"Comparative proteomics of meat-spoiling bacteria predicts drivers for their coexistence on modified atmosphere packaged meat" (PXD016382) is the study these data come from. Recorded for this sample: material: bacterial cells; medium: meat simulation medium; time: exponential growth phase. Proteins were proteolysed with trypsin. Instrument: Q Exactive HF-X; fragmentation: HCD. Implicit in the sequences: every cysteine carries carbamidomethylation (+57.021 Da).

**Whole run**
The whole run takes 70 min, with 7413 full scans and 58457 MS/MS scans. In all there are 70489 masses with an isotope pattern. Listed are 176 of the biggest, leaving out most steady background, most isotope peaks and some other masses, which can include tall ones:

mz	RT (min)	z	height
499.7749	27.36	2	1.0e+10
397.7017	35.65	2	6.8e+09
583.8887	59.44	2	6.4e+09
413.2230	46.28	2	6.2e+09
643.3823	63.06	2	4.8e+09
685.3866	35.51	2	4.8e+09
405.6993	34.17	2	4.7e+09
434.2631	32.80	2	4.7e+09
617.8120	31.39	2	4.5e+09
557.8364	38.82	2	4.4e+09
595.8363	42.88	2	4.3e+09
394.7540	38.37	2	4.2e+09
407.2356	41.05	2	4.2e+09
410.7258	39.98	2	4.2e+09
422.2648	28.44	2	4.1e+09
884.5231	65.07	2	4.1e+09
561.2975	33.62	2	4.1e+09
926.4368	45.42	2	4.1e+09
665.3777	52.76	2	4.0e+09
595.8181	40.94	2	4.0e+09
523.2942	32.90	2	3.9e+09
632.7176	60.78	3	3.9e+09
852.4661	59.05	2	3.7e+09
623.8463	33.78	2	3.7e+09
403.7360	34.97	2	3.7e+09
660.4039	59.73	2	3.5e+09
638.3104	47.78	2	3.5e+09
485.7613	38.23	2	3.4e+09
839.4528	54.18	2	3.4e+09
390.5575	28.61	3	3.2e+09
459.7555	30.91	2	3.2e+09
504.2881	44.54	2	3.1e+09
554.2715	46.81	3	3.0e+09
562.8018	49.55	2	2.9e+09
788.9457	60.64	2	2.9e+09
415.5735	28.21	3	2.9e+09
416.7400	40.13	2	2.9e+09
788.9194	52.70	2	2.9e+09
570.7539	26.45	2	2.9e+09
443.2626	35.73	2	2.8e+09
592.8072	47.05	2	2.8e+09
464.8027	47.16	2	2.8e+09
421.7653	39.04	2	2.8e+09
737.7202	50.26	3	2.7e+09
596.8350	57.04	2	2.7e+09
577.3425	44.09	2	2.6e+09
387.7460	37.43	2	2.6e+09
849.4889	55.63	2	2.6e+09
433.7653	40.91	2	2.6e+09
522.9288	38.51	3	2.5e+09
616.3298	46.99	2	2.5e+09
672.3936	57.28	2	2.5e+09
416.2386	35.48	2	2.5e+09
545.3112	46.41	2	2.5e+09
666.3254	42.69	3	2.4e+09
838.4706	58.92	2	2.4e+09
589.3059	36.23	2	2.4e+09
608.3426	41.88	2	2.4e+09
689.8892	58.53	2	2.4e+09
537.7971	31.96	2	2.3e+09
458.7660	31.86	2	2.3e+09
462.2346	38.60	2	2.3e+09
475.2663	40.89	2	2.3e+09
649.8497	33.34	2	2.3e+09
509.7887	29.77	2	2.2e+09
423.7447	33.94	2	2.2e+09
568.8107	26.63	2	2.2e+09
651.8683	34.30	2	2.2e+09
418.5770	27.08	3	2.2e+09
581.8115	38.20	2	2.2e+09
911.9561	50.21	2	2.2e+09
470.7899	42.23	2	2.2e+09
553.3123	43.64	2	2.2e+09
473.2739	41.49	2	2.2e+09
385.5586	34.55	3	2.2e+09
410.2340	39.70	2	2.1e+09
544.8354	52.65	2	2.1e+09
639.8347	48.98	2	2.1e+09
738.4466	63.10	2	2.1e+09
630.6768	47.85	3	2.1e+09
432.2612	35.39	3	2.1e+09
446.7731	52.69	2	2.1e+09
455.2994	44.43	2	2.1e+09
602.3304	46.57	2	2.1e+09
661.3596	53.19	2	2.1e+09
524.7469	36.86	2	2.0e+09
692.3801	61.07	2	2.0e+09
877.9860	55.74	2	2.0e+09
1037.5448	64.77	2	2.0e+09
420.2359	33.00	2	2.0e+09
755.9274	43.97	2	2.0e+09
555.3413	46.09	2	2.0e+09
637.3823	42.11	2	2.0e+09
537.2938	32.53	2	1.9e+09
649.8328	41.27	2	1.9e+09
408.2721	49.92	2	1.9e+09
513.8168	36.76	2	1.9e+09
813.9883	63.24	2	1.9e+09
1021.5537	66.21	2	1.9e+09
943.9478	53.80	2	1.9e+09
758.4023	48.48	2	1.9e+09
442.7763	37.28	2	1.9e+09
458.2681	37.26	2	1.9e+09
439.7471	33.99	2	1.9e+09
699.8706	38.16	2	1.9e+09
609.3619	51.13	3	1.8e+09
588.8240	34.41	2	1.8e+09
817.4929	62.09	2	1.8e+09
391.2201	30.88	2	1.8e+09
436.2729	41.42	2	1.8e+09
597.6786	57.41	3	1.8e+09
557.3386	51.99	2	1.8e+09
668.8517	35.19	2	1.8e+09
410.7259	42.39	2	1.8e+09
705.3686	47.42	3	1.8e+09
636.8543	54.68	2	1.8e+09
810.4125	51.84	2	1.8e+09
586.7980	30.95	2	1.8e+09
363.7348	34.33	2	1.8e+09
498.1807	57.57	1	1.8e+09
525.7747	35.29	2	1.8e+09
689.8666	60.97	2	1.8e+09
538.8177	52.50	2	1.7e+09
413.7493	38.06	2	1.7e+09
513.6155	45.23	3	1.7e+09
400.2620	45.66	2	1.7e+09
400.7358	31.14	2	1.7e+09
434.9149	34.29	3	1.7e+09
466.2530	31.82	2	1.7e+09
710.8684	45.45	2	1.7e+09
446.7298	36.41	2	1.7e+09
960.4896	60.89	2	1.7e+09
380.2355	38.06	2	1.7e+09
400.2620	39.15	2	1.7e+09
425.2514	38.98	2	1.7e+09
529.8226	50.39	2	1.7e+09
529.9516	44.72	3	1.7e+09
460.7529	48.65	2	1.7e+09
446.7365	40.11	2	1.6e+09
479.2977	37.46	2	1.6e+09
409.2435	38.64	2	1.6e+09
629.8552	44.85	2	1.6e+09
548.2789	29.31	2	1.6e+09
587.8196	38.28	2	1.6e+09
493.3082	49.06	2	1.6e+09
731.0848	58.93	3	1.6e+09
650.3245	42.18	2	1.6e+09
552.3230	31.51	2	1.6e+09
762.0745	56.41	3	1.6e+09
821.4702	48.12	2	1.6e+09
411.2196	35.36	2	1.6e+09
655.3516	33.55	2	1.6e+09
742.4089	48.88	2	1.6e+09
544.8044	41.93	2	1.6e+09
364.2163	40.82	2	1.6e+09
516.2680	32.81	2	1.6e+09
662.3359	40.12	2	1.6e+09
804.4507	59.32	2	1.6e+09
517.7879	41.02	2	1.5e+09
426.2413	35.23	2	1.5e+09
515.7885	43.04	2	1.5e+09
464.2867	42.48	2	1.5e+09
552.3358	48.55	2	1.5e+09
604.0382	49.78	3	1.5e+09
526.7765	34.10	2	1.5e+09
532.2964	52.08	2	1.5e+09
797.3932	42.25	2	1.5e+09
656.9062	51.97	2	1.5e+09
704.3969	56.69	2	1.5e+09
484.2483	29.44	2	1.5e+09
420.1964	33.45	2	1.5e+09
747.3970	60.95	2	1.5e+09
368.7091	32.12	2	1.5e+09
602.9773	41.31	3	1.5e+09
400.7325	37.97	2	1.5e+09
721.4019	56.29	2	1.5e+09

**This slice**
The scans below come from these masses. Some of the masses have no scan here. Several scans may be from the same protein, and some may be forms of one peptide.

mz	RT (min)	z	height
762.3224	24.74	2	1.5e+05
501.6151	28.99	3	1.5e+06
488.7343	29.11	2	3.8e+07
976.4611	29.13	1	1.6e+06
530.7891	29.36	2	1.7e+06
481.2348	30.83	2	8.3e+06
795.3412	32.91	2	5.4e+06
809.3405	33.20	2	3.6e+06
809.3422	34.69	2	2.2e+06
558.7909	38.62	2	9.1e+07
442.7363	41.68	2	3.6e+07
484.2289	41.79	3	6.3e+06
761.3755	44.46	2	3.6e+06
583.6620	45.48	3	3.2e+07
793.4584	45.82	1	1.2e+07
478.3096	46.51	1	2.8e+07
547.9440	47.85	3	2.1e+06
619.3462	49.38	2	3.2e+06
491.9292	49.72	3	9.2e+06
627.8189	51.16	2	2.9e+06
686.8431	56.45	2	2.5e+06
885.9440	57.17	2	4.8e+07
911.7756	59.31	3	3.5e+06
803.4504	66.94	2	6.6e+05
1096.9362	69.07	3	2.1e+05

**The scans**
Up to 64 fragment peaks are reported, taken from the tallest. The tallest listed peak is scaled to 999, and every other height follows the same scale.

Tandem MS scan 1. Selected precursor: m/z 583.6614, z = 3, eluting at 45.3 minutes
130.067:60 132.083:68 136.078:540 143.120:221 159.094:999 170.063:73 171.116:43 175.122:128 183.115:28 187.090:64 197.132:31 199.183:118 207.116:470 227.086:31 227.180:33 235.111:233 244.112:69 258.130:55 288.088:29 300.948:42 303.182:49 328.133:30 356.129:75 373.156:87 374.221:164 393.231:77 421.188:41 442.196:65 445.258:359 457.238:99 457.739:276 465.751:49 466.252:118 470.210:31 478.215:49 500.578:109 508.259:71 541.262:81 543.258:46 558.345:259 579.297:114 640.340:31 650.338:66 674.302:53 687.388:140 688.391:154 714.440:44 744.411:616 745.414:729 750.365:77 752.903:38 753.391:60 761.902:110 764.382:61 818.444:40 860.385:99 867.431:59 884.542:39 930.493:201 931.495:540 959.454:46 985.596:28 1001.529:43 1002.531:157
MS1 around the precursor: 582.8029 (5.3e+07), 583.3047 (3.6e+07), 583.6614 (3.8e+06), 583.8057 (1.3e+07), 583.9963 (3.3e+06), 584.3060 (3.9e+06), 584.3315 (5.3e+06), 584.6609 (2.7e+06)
Best candidate: IIARPYLGTNAADFAR [0.99]
From: Phosphopentomutase (deoB, A0A1D2KBN2)
Marked peaks: 136.078 -> Y immonium, 175.122 -> y1, 199.183 -> a2, 227.180 -> b2, 393.231 -> y3, 508.259 -> y4, 579.297 -> y5, 650.338 -> y6, 714.440 -> b6, 752.903 -> y14-H2O++, 753.391 -> y14-NH3++, 761.902 -> y14++, 764.382 -> y7, 818.444 -> y15++, 884.542 -> b8, 985.596 -> b9
Looks chimeric with: YAWGEIAAQR [z=2] - 235.111 -> b2, 303.182 -> y2, 374.221 -> y3, 445.258 -> y4, 478.215 -> b4, 558.345 -> y5, 687.388 -> y6, 744.411 -> y7, 930.493 -> y8, 1001.529 -> y9

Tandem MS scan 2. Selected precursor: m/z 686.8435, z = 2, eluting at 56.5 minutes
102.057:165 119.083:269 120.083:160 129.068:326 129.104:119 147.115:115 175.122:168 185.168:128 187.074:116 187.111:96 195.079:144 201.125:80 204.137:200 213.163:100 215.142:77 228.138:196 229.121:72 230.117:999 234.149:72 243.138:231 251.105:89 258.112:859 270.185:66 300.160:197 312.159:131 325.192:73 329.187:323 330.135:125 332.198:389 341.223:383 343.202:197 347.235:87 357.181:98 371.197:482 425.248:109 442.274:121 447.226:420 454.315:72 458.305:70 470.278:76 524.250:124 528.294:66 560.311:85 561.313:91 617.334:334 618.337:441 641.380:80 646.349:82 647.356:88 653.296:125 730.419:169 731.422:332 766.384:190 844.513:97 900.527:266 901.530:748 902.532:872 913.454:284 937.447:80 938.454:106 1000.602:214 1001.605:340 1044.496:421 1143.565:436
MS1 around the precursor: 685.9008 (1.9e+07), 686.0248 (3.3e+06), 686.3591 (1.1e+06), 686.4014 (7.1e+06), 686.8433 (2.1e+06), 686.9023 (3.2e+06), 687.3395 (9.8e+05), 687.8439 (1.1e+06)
Best candidate: TQVMFLESFDR [0.99]
From: Putative membrane hydrolase (YfhP) (BTBSAS_260005, A0A2X0QKC4)
Marked peaks: 102.057 -> E immonium, 120.083 -> F immonium, 175.122 -> y1, 230.117 -> b2, 312.159 -> b3-NH3, 329.187 -> b3, 524.250 -> y4, 653.296 -> y5, 766.384 -> y6, 913.454 -> y7, 1044.496 -> y8, 1143.565 -> y9

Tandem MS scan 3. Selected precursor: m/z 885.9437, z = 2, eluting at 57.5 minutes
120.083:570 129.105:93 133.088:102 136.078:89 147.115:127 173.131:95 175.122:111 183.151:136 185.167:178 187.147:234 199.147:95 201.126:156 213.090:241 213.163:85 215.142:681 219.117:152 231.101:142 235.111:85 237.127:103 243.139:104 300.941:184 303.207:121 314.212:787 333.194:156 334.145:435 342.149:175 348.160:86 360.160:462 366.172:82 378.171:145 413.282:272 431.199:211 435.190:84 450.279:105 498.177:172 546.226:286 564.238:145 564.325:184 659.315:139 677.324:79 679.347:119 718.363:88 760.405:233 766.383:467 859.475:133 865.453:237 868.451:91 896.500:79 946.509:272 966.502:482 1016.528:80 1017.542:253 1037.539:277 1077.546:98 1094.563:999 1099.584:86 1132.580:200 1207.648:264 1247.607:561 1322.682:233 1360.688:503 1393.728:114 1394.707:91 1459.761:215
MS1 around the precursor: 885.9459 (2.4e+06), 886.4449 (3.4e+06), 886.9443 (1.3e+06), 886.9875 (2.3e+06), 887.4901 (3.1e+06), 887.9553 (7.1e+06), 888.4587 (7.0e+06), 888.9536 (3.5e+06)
Best candidate: ETFADLGATVSDNFGVK [0.99]
From: Phosphopentomutase (deoB, A0A1D2KBN2)
Marked peaks: 120.083 -> F immonium, 129.105 -> y1-H2O, 147.115 -> y1, 173.131 -> int(TV-CO), 201.126 -> int(TV), 213.090 -> b2-H2O, 219.117 -> int(FA), 231.101 -> b2, 303.207 -> y3, 334.145 -> int(FAD), 360.160 -> b3-H2O, 378.171 -> b3, 431.199 -> b4-H2O, 435.190 -> int(TFAD), 450.279 -> y4, 546.226 -> b5-H2O, 564.238 -> b5, 564.325 -> y5, 659.315 -> b6-H2O, 677.324 -> b6, 679.347 -> y6, 766.383 -> y7, 865.453 -> y8, 966.502 -> y9, 1037.539 -> y10, 1094.563 -> y11, 1207.648 -> y12, 1322.682 -> y13, 1393.728 -> y14

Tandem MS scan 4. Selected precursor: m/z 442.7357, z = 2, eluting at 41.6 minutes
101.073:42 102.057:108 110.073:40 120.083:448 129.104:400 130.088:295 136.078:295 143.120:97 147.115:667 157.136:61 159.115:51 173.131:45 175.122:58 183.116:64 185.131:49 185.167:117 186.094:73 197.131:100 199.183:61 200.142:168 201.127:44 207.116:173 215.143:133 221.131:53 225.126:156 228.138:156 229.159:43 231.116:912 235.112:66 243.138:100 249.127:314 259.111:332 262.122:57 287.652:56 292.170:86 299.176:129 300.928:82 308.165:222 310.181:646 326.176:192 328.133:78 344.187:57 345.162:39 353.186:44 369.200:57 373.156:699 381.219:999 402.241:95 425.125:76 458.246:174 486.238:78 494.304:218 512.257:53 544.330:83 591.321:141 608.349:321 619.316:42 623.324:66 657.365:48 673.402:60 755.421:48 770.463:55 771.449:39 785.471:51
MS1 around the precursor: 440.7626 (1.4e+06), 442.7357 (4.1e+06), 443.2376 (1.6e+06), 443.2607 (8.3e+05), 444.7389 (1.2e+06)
Best candidate: EFNIAYK [0.99]
From: Putative transcriptional regulator, Fnr family (BTBSAS_40016, A0A2X0QEI4)
Marked peaks: 102.057 -> a1, 120.083 -> F immonium, 129.104 -> y1-H2O, 130.088 -> y1-NH3, 136.078 -> Y immonium, 147.115 -> y1, 157.136 -> int(IA-CO), 185.131 -> int(IA), 200.142 -> int(NI-CO), 207.116 -> int(AY-CO), 228.138 -> int(NI), 235.112 -> int(AY), 249.127 -> a2, 259.111 -> b2-H2O, 262.122 -> int(FN), 292.170 -> y2-H2O, 299.176 -> int(NIA), 310.181 -> y2, 373.156 -> b3-H2O, 381.219 -> y3, 486.238 -> b4-H2O, 494.304 -> y4, 591.321 -> y5-NH3, 608.349 -> y5, 755.421 -> y6

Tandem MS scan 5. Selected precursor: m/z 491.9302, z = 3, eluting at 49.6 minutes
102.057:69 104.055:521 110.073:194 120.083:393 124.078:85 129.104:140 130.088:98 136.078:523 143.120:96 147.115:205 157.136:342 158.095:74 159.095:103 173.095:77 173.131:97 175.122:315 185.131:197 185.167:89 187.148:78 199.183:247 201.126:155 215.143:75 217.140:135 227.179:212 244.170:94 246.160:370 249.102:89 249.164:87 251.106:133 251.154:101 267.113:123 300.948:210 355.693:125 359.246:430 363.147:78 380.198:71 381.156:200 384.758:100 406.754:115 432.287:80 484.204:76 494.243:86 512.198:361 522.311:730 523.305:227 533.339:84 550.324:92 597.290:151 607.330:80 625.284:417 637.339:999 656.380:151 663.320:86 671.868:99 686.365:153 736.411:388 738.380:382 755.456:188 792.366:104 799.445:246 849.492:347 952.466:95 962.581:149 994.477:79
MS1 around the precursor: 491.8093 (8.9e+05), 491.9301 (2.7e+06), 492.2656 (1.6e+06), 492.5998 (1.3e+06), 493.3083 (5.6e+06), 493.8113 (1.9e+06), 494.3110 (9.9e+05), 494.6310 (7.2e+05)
Best candidate: MNEHILVDYIAR [0.99]
From: Putative transcriptional regulator, Fnr family (BTBSAS_40016, A0A2X0QEI4)
Marked peaks: 102.057 -> E immonium, 104.055 -> M immonium, 110.073 -> H immonium, 136.078 -> Y immonium, 157.136 -> int(IA-CO), 158.095 -> y1-NH3, 175.122 -> y1, 185.131 -> int(IA), 199.183 -> int(IL-CO), 227.179 -> int(IL), 246.160 -> y2, 249.102 -> int(EH-H2O), 251.154 -> int(HI), 267.113 -> int(EH), 359.246 -> y3, 363.147 -> int(NEH-H2O), 380.198 -> int(EHI), 381.156 -> int(NEH), 484.204 -> a4, 494.243 -> int(NEHI), 512.198 -> b4, 522.311 -> y4, 550.324 -> y9++, 597.290 -> a5, 625.284 -> b5, 637.339 -> y5, 671.868 -> y11++, 736.411 -> y6, 738.380 -> b6, 849.492 -> y7, 952.466 -> b8, 962.581 -> y8
Looks chimeric with: DIRYDEFTTALK [z=3] - 147.115 -> y1, 432.287 -> y4, 533.339 -> y5, 663.320 -> b5, 792.366 -> b6

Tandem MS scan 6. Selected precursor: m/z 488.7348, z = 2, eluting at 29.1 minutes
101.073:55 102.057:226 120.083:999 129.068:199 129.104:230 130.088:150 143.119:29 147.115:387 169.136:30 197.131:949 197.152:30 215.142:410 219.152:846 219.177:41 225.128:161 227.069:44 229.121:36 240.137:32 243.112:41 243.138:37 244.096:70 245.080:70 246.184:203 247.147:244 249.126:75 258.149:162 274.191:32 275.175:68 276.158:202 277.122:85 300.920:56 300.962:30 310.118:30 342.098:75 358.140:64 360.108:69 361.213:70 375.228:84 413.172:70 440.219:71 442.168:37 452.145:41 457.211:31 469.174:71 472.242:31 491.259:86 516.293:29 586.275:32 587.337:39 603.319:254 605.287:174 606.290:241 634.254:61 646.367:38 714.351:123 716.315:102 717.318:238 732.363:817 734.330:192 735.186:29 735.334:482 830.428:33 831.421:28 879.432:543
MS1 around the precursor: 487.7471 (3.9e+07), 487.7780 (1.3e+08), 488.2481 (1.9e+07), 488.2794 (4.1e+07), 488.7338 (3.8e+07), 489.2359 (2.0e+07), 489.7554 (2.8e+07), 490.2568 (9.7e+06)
Best candidate: EIEDDVEK [0.98]
From: Adapter protein MecA (mecA, A0A1D2L7U5)
Marked peaks: 102.057 -> a1, 129.104 -> y1-H2O, 130.088 -> y1-NH3, 147.115 -> y1, 215.142 -> a2, 225.128 -> b2-H2O, 243.138 -> b2, 258.149 -> y2-H2O, 276.158 -> y2, 342.098 -> int(EDD-H2O), 360.108 -> int(EDD), 375.228 -> y3, 472.242 -> y4-H2O, 605.287 -> y5, 716.315 -> y6-H2O, 734.330 -> y6

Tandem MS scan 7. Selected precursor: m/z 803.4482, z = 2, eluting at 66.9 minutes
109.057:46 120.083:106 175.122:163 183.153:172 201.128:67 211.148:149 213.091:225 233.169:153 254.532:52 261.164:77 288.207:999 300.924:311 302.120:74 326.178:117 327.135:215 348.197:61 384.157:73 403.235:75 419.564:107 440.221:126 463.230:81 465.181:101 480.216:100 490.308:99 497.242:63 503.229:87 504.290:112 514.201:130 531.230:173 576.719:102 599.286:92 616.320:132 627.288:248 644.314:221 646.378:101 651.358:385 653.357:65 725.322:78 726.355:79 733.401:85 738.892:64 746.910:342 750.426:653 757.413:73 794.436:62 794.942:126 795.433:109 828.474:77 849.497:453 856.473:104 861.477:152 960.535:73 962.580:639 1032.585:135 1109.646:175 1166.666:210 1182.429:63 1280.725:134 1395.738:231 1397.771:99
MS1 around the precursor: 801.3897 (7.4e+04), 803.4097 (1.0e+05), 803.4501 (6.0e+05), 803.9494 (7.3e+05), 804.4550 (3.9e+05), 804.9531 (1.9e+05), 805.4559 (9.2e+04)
Best candidate: LPDNGFLVVFTDLR [0.99]
From: Putative membrane hydrolase (YfhP) (BTBSAS_260005, A0A2X0QKC4)
Marked peaks: 120.083 -> F immonium, 175.122 -> y1, 183.153 -> a2, 211.148 -> b2, 213.091 -> int(PD), 233.169 -> int(FL-CO), 261.164 -> int(FL), 288.207 -> y2, 326.178 -> b3, 327.135 -> int(PDN), 348.197 -> int(VFT), 384.157 -> int(PDNG), 403.235 -> y3, 440.221 -> b4, 480.216 -> b5-NH3, 497.242 -> b5, 504.290 -> y4, 531.230 -> int(PDNGF), 616.320 -> a6, 627.288 -> b6-NH3, 644.314 -> b6, 651.358 -> y5, 733.401 -> y6-NH3, 746.910 -> y13++, 750.426 -> y6, 794.436 -> precursor-H2O++, 794.942 -> precursor-NH3++, 828.474 -> a8, 849.497 -> y7, 856.473 -> b8, 962.580 -> y8, 1109.646 -> y9, 1166.666 -> y10, 1280.725 -> y11, 1395.738 -> y12

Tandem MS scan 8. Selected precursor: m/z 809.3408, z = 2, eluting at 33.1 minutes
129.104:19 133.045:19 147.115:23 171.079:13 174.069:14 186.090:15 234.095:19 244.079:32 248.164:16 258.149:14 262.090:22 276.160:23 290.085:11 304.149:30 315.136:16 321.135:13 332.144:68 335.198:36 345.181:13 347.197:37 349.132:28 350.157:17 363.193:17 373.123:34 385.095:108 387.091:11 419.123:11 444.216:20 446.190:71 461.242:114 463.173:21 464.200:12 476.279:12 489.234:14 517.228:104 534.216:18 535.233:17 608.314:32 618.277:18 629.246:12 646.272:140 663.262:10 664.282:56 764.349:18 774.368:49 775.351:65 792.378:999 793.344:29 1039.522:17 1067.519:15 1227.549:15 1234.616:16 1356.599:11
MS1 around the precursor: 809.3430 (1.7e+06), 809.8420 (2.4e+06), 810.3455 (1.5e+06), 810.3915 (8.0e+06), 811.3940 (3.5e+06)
Best candidate: none found

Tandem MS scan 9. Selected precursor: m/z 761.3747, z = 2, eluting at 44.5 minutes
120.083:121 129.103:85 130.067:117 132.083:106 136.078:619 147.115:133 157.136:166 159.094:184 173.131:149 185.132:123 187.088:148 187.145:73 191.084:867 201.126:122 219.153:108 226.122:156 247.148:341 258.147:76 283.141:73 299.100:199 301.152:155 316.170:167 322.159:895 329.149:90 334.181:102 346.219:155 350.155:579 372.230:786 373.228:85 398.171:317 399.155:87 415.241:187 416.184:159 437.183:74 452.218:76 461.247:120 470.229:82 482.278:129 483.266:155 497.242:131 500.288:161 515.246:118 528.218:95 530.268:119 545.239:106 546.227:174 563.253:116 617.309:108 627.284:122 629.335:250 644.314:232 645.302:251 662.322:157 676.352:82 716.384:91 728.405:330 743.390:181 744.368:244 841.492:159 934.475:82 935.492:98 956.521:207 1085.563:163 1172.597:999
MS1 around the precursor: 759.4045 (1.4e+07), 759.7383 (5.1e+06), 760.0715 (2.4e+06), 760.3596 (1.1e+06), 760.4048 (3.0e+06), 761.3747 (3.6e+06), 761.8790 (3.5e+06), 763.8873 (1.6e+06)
Best candidate: YWSEDIVEQPQK [0.99]
From: o-succinylbenzoate synthase (menC, A0A291BYF5)
Marked peaks: 129.103 -> y1-H2O, 136.078 -> Y immonium, 147.115 -> y1, 159.094 -> W immonium, 226.122 -> int(QP), 258.147 -> y2-NH3, 322.159 -> a2, 350.155 -> b2, 372.230 -> y3, 482.278 -> y4-H2O, 483.266 -> y4-NH3, 500.288 -> y4, 629.335 -> y5, 728.405 -> y6, 841.492 -> y7, 956.521 -> y8, 1085.563 -> y9, 1172.597 -> y10

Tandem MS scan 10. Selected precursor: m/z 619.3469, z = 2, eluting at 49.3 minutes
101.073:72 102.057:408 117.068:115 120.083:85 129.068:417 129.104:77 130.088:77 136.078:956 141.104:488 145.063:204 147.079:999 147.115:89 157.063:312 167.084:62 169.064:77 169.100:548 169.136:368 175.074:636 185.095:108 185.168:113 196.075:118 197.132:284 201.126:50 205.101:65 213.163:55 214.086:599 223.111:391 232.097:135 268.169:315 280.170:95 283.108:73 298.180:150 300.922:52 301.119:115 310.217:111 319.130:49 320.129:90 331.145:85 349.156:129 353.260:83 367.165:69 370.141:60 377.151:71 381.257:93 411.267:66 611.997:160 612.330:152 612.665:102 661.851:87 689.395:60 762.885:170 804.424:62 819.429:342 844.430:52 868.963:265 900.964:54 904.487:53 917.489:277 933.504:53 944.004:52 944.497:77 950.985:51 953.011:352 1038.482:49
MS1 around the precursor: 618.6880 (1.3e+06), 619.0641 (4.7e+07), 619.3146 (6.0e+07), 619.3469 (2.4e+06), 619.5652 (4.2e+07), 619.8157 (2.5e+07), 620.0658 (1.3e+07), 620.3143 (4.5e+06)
Best candidate: TTDLYSPISIK [0.60] / something else [0.40]
From: NADH:flavin oxidoreductase/NADH oxidase (yqjM, A0A1D2KKF0), if the peptide is right
Marked peaks: 130.088 -> y1-NH3, 136.078 -> Y immonium, 147.115 -> y1, 185.095 -> b2-H2O

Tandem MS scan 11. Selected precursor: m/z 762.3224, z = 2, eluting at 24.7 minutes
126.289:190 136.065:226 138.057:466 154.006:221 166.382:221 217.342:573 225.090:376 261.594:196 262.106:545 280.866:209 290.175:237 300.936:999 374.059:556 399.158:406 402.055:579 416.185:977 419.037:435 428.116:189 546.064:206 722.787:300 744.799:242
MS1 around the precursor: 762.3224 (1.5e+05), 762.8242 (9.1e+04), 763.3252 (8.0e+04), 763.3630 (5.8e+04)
Best candidate: unidentified

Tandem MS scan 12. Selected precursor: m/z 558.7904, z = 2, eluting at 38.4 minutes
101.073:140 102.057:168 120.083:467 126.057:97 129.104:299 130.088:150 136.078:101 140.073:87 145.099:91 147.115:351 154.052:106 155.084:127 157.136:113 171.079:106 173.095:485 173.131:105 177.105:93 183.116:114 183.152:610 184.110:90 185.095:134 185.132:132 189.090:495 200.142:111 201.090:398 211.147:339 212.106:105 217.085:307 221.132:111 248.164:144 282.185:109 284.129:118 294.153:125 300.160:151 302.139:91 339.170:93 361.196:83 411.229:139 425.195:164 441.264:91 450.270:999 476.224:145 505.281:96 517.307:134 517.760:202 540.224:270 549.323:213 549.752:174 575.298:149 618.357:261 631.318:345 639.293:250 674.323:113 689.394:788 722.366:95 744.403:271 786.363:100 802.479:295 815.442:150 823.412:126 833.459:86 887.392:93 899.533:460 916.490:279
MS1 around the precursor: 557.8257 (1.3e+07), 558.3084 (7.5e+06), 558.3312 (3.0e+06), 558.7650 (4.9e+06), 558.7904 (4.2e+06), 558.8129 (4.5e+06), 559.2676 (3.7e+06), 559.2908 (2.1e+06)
Best candidate: AETALGYYTK [0.99]
From: Phosphopentomutase (deoB, A0A1D2KBN2)
Marked peaks: 102.057 -> E immonium, 129.104 -> y1-H2O, 130.088 -> y1-NH3, 136.078 -> Y immonium, 147.115 -> y1, 173.095 -> a2, 201.090 -> b2, 248.164 -> y2, 284.129 -> b3-H2O, 302.139 -> b3, 411.229 -> y3, 631.318 -> y5, 744.403 -> y6, 815.442 -> y7, 916.490 -> y8
Looks chimeric with: QTTFVDMM(ox)K [z=2] - 294.153 -> y2, 425.195 -> y3, 540.224 -> y4, 639.293 -> y5, 786.363 -> y6

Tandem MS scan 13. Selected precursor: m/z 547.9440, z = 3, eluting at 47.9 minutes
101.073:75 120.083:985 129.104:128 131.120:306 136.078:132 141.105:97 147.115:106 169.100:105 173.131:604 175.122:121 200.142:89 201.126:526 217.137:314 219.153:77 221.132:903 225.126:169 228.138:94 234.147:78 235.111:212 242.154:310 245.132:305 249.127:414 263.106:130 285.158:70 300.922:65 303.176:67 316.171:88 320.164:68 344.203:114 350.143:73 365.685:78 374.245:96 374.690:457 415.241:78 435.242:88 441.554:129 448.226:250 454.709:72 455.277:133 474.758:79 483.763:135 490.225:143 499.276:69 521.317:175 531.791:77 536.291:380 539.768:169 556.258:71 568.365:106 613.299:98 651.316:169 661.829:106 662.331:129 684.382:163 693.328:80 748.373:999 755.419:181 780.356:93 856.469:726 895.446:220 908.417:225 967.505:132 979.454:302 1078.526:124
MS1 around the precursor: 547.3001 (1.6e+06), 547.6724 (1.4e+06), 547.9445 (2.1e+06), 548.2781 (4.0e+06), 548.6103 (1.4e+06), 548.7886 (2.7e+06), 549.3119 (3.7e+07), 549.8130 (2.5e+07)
Best candidate: TFAPFVAGASHMSYR [0.99]
From: Cytochrome O ubiquinol oxidase (BTBSAS_260008, A0A1D2KYQ8)
Marked peaks: 120.083 -> F immonium, 136.078 -> Y immonium, 175.122 -> y1, 221.132 -> a2, 228.138 -> int(VAG), 249.127 -> b2, 316.171 -> int(FAP), 320.164 -> b3, 344.203 -> int(PFV), 415.241 -> int(APFV), 441.554 -> y12+++, 454.709 -> y8++, 490.225 -> y9++, 539.768 -> y10++, 556.258 -> y4, 613.299 -> y11++, 661.829 -> y12++, 662.331 -> y12++ isotope, 693.328 -> y5, 780.356 -> y6, 908.417 -> y8, 979.454 -> y9, 1078.526 -> y10
Looks chimeric with: SLFPDTPYR [z=2] - 201.126 -> b2, 435.242 -> y3, 536.291 -> y4, 651.316 -> y5, 748.373 -> y6, 895.446 -> y7

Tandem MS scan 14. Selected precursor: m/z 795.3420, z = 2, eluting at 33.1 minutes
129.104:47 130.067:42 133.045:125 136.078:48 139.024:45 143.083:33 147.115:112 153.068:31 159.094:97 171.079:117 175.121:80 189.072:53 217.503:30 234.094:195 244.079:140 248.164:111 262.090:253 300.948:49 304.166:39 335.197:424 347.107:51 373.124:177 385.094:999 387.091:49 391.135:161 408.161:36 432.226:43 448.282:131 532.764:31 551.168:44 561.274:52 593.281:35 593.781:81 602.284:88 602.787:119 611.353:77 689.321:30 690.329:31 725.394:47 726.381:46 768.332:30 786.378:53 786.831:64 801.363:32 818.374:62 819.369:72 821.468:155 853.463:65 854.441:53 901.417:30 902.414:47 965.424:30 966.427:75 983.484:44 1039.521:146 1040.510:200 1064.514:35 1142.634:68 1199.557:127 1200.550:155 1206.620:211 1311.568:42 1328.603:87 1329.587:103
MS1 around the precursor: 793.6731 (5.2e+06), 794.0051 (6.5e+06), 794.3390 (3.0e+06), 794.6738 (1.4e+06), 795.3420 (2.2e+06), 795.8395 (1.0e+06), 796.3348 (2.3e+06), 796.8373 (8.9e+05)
Best candidate: CTECGEQNYISTK [0.99]
From: Large ribosomal subunit protein bL33 (rpmG, A0A1D2L7K7)
Marked peaks: 129.104 -> y1-H2O, 133.045 -> a1, 136.078 -> Y immonium, 147.115 -> y1, 234.094 -> a2, 244.079 -> b2-H2O, 248.164 -> y2, 262.090 -> b2, 335.197 -> y3, 347.107 -> int(ECG), 373.124 -> b3-H2O, 391.135 -> b3, 448.282 -> y4, 551.168 -> b4, 611.353 -> y5, 725.394 -> y6, 786.831 -> precursor-NH3++, 1039.521 -> y9, 1199.557 -> y10, 1200.550 -> y10 isotope, 1311.568 -> y11-NH3, 1328.603 -> y11

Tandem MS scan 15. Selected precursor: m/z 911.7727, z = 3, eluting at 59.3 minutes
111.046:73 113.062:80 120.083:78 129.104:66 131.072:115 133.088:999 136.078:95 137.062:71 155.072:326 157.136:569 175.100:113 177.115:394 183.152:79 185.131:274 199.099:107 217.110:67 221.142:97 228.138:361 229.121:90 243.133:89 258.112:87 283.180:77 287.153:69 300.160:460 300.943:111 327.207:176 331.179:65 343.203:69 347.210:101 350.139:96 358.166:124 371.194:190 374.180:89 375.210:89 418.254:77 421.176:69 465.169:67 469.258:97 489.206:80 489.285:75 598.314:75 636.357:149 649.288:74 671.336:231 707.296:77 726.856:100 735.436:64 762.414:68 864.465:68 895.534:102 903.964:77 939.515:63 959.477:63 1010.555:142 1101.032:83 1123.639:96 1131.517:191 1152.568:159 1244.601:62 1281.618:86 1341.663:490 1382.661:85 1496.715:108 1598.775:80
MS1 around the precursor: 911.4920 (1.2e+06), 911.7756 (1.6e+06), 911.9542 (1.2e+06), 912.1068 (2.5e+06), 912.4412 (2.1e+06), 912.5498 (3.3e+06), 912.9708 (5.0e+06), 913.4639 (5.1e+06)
Best candidate: ALDAYDLEMIEQPLGDDDFINHAK [0.90]
From: o-succinylbenzoate synthase (menC, A0A291BYF5)
Marked peaks: 120.083 -> F immonium, 129.104 -> y1-H2O, 136.078 -> Y immonium, 157.136 -> a2, 185.131 -> b2, 300.160 -> b3, 343.203 -> a4, 350.139 -> int(DAY), 358.166 -> int(DLE), 371.194 -> b4, 374.180 -> int(LEM), 375.210 -> int(FIN), 465.169 -> int(DAYD), 469.258 -> y4, 489.206 -> int(DLEM), 649.288 -> b6, 671.336 -> y12++, 726.856 -> y13-NH3++, 959.477 -> y8, 1131.517 -> y10, 1244.601 -> y11, 1341.663 -> y12, 1598.775 -> y14

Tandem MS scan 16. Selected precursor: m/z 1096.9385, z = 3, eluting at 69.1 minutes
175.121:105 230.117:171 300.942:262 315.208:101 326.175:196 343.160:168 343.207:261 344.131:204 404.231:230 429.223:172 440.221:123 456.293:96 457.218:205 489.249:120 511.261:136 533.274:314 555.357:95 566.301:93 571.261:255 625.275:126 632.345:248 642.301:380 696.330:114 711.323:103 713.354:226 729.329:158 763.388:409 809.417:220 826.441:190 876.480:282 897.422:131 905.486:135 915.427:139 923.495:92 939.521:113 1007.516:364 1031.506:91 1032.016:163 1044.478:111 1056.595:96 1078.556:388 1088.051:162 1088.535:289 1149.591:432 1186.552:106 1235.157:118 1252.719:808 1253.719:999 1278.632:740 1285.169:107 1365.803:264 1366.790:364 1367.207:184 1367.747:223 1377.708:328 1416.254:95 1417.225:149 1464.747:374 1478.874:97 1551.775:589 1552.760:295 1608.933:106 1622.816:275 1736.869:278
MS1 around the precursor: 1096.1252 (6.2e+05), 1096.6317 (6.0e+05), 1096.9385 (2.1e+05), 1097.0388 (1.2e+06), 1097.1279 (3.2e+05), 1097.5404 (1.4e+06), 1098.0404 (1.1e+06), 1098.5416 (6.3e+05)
Best candidate: TGALIVYTSADSVLQIAAHEEVIPLDELYR picked at isotope +2 [0.55] / something else [0.45]
From: Phosphopentomutase (deoB, A0A1D2KBN2), if the peptide is right
Marked peaks: 175.121 -> y1, 230.117 -> b3, 315.208 -> a4, 343.207 -> b4, 456.293 -> b5, 555.357 -> b6, 905.486 -> y7, 1285.169 -> y23++, 1416.254 -> y25++

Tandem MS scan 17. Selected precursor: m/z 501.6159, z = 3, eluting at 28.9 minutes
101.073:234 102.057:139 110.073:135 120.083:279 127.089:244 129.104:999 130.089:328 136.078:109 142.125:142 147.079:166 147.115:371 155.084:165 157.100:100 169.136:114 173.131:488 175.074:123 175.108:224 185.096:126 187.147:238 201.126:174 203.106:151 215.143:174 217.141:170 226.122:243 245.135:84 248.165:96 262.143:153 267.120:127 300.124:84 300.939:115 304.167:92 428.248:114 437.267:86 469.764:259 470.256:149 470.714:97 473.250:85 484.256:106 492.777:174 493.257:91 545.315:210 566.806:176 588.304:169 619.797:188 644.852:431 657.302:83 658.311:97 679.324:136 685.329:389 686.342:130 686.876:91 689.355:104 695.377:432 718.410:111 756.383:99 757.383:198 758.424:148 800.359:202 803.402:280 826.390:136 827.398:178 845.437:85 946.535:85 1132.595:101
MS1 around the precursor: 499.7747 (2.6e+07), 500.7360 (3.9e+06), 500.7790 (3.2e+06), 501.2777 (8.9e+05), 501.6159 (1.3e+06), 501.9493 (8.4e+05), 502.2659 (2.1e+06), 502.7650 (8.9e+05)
Best candidate: ITGVGEADKDELKK [0.90]
From: protein-N(pi)-phosphohistidine--sucrose phosphotransferase (treP, A0A2X0RZK0)
Marked peaks: 102.057 -> E immonium, 129.104 -> y1-H2O, 130.089 -> y1-NH3, 147.115 -> y1, 187.147 -> a2, 215.143 -> b2, 566.806 -> y10++, 644.852 -> y12++, 695.377 -> y13++, 946.535 -> y8, 1132.595 -> y10

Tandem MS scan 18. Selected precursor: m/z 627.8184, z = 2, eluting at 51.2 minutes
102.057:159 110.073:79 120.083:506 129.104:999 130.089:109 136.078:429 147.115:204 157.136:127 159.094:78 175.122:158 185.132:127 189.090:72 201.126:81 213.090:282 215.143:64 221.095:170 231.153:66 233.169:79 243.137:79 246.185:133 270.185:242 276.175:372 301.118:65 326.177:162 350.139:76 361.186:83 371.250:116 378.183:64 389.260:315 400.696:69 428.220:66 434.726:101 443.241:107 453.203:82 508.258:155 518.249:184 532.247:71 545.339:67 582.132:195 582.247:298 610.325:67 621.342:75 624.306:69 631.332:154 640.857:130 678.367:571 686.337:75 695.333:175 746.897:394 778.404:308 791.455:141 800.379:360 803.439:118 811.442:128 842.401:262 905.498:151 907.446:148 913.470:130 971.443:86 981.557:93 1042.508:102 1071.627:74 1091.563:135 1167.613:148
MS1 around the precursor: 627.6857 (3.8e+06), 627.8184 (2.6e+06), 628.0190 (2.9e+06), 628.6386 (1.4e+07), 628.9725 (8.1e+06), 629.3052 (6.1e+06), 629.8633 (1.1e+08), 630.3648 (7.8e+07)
Best candidate: YGENLGLFGER [0.99]
From: NADH:flavin oxidoreductase/NADH oxidase (yqjM, A0A1D2KKF0)
Marked peaks: 102.057 -> E immonium, 120.083 -> F immonium, 136.078 -> Y immonium, 175.122 -> y1, 221.095 -> b2, 301.118 -> int(GEN), 350.139 -> b3, 361.186 -> y3, 508.258 -> y4, 621.342 -> y5, 678.367 -> y6, 791.455 -> y7, 905.498 -> y8, 1091.563 -> y10
Looks chimeric with: FKLPDIGEGIHEGEIVK [z=3] - 147.115 -> y1, 246.185 -> y2, 276.175 -> b2, 389.260 -> b3, 545.339 -> y5, 811.442 -> y7, 1167.613 -> y11

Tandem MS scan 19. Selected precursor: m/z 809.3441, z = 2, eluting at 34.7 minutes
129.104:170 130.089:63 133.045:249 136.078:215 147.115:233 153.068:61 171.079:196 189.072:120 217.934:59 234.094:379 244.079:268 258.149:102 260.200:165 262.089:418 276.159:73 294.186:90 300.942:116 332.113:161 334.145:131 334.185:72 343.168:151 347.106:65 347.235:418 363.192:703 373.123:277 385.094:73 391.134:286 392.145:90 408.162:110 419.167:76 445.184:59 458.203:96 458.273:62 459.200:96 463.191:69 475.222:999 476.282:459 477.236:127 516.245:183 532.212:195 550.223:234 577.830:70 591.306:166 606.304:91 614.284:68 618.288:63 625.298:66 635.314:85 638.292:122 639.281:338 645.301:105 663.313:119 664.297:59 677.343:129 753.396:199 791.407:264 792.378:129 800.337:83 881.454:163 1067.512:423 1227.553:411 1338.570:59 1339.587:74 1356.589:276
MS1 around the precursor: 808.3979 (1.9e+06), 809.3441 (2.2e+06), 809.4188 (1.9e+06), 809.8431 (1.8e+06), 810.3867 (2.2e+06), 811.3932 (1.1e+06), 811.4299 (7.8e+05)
Compared with scan 14, this peptide measures about 28.00 Da heavier. The peaks in common include that scan's b2, b3 and y1. Shifted by that mass: that scan's y3 to 363.192, y4 to 476.282, y6 to 753.396, y9 to 1067.512, y10 to 1227.553.
Best candidate: CTECGEQNYIST(fo)K [0.90]
From: Large ribosomal subunit protein bL33 (rpmG, A0A1D2L7K7)
Marked peaks: 129.104 -> y1-H2O, 130.089 -> y1-NH3, 133.045 -> a1, 136.078 -> Y immonium, 147.115 -> y1, 234.094 -> a2, 244.079 -> b2-H2O, 258.149 -> y2-H2O, 262.089 -> b2, 276.159 -> y2, 347.106 -> int(ECG), 363.192 -> y3, 373.123 -> b3-H2O, 391.134 -> b3, 458.273 -> y4-H2O, 476.282 -> y4, 614.284 -> y10++, 753.396 -> y6, 800.337 -> precursor-H2O++, 881.454 -> y7, 1067.512 -> y9, 1227.553 -> y10, 1338.570 -> y11-H2O, 1356.589 -> y11

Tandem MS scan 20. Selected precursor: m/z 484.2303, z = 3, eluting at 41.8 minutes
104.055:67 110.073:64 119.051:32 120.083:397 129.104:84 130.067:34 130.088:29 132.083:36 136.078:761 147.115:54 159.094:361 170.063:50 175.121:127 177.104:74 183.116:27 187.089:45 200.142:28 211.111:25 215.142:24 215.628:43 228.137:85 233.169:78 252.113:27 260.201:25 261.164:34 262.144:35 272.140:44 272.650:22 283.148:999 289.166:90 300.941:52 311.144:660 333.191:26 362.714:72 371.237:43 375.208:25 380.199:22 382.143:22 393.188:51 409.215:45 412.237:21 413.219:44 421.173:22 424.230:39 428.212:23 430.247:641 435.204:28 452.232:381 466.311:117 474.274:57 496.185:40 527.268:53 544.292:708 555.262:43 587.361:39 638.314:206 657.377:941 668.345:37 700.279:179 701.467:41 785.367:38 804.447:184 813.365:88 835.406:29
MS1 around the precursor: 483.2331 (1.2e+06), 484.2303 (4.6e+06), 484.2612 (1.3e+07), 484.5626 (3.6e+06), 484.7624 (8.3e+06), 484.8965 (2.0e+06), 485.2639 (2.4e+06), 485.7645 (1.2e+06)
Best candidate: GFNHEDIWYNR [0.99]
From: Adapter protein MecA (mecA, A0A1D2L7U5)
Marked peaks: 110.073 -> H immonium, 120.083 -> F immonium, 136.078 -> Y immonium, 159.094 -> W immonium, 175.121 -> y1, 177.104 -> a2, 187.089 -> b2-H2O, 272.140 -> y2-NH3, 289.166 -> y2, 311.144 -> y4-NH3++, 382.143 -> int(HED), 435.204 -> y3-NH3, 452.232 -> y3, 496.185 -> int(NHED), 638.314 -> y4, 700.279 -> b6, 785.367 -> a7, 813.365 -> b7
Looks chimeric with: YFINPTGR [z=2] - 333.191 -> y3, 424.230 -> b3, 430.247 -> y4, 544.292 -> y5, 657.377 -> y6, 804.447 -> y7

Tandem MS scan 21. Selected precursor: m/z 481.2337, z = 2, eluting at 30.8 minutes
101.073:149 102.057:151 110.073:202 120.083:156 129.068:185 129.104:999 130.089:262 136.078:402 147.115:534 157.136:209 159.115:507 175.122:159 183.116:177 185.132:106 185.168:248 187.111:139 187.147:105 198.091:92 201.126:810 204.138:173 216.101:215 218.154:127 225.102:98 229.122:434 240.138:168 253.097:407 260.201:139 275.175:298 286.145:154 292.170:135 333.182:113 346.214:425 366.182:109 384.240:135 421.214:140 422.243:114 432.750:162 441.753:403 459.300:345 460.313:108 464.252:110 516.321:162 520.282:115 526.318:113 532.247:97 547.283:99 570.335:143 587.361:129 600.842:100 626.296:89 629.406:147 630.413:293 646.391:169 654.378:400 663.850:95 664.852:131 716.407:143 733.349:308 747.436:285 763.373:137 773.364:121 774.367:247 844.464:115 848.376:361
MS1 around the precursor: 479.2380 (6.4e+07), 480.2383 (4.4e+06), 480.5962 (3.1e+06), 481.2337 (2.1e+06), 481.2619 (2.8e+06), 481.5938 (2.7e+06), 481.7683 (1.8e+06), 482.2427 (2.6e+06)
Best candidate: LDDADLDGK [0.99]
From: MucBP domain-containing protein (KII88_09720, A0AB35G2A7, Leuconostoc gelidum)
Marked peaks: 129.104 -> y1-H2O, 130.089 -> y1-NH3, 147.115 -> y1, 187.111 -> y2-NH3, 201.126 -> a2, 204.138 -> y2, 229.122 -> b2, 286.145 -> int(LDG), 547.283 -> y5, 733.349 -> y7, 848.376 -> y8

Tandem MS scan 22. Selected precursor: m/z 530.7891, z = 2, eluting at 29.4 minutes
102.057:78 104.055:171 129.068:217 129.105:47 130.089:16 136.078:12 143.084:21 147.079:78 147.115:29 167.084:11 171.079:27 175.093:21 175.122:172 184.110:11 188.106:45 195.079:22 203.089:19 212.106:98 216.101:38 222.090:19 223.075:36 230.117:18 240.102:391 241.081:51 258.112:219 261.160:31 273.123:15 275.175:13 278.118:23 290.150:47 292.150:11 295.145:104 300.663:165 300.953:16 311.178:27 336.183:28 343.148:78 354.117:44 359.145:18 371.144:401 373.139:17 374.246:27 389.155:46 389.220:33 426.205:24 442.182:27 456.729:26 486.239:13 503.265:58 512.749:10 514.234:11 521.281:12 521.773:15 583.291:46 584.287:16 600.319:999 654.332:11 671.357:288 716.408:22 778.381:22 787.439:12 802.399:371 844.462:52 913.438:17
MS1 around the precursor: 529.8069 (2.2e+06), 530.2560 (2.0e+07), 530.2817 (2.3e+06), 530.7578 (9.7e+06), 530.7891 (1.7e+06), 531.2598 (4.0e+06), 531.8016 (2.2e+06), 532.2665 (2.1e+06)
Best candidate: no confident match

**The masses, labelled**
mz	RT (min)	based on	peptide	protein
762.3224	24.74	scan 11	unknown	-
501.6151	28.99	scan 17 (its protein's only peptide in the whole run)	ITGVGEADKDELKK	treP (rests on one peptide)
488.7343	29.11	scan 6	EIEDDVEK	mecA
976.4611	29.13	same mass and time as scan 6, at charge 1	EIEDDVEK	mecA
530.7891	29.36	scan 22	unknown	-
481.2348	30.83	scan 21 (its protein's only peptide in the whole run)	LDDADLDGK	MucBP domain-containing protein (A0AB35G2A7) (rests on one peptide)
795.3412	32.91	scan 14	CTECGEQNYISTK	rpmG
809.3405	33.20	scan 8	unknown	-
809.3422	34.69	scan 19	CTECGEQNYIST(fo)K	rpmG
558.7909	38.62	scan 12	AETALGYYTK	deoB
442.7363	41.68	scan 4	EFNIAYK	Putative transcriptional regulator, Fnr family (A0A2X0QEI4)
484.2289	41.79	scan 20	GFNHEDIWYNR	mecA
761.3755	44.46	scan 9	YWSEDIVEQPQK	menC
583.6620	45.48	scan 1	IIARPYLGTNAADFAR	deoB
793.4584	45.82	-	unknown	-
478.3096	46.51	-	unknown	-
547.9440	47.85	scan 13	TFAPFVAGASHMSYR	Cytochrome O ubiquinol oxidase (A0A1D2KYQ8)
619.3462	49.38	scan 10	TTDLYSPISIK (uncertain)	yqjM, if the peptide is right
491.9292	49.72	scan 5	MNEHILVDYIAR	Putative transcriptional regulator, Fnr family (A0A2X0QEI4)
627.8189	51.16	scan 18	YGENLGLFGER	yqjM
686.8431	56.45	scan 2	TQVMFLESFDR	Putative membrane hydrolase (YfhP) (A0A2X0QKC4)
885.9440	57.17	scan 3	ETFADLGATVSDNFGVK	deoB
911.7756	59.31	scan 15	ALDAYDLEMIEQPLGDDDFINHAK	menC
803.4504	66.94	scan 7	LPDNGFLVVFTDLR	Putative membrane hydrolase (YfhP) (A0A2X0QKC4)
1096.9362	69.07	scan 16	TGALIVYTSADSVLQIAAHEEVIPLDELYR picked at isotope +2 (uncertain)	deoB, if the peptide is right

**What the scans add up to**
- Scans 1, 3 and 12: 3 peptides of Phosphopentomutase (deoB, A0A1D2KBN2). These scans cover residues 67-76, 195-210 and 365-381 of its 394 residues. Scan 16 may belong here too.
- Scans 2 and 7: 2 peptides of Putative membrane hydrolase (YfhP) (BTBSAS_260005, A0A2X0QKC4). These scans cover residues 225-235 and 271-284 of its 330 residues.
- Scans 4 and 5: 2 peptides of Putative transcriptional regulator, Fnr family (BTBSAS_40016, A0A2X0QEI4). These scans cover residues 2-13 and 56-62 of its 219 residues.
- Scans 6 and 20: 2 peptides of Adapter protein MecA (mecA, A0A1D2L7U5). These scans cover residues 24-34 and 102-109 of its 226 residues.
- Scans 9 and 15: 2 peptides of o-succinylbenzoate synthase (menC, A0A291BYF5). These scans cover residues 204-227 and 323-334 of its 368 residues.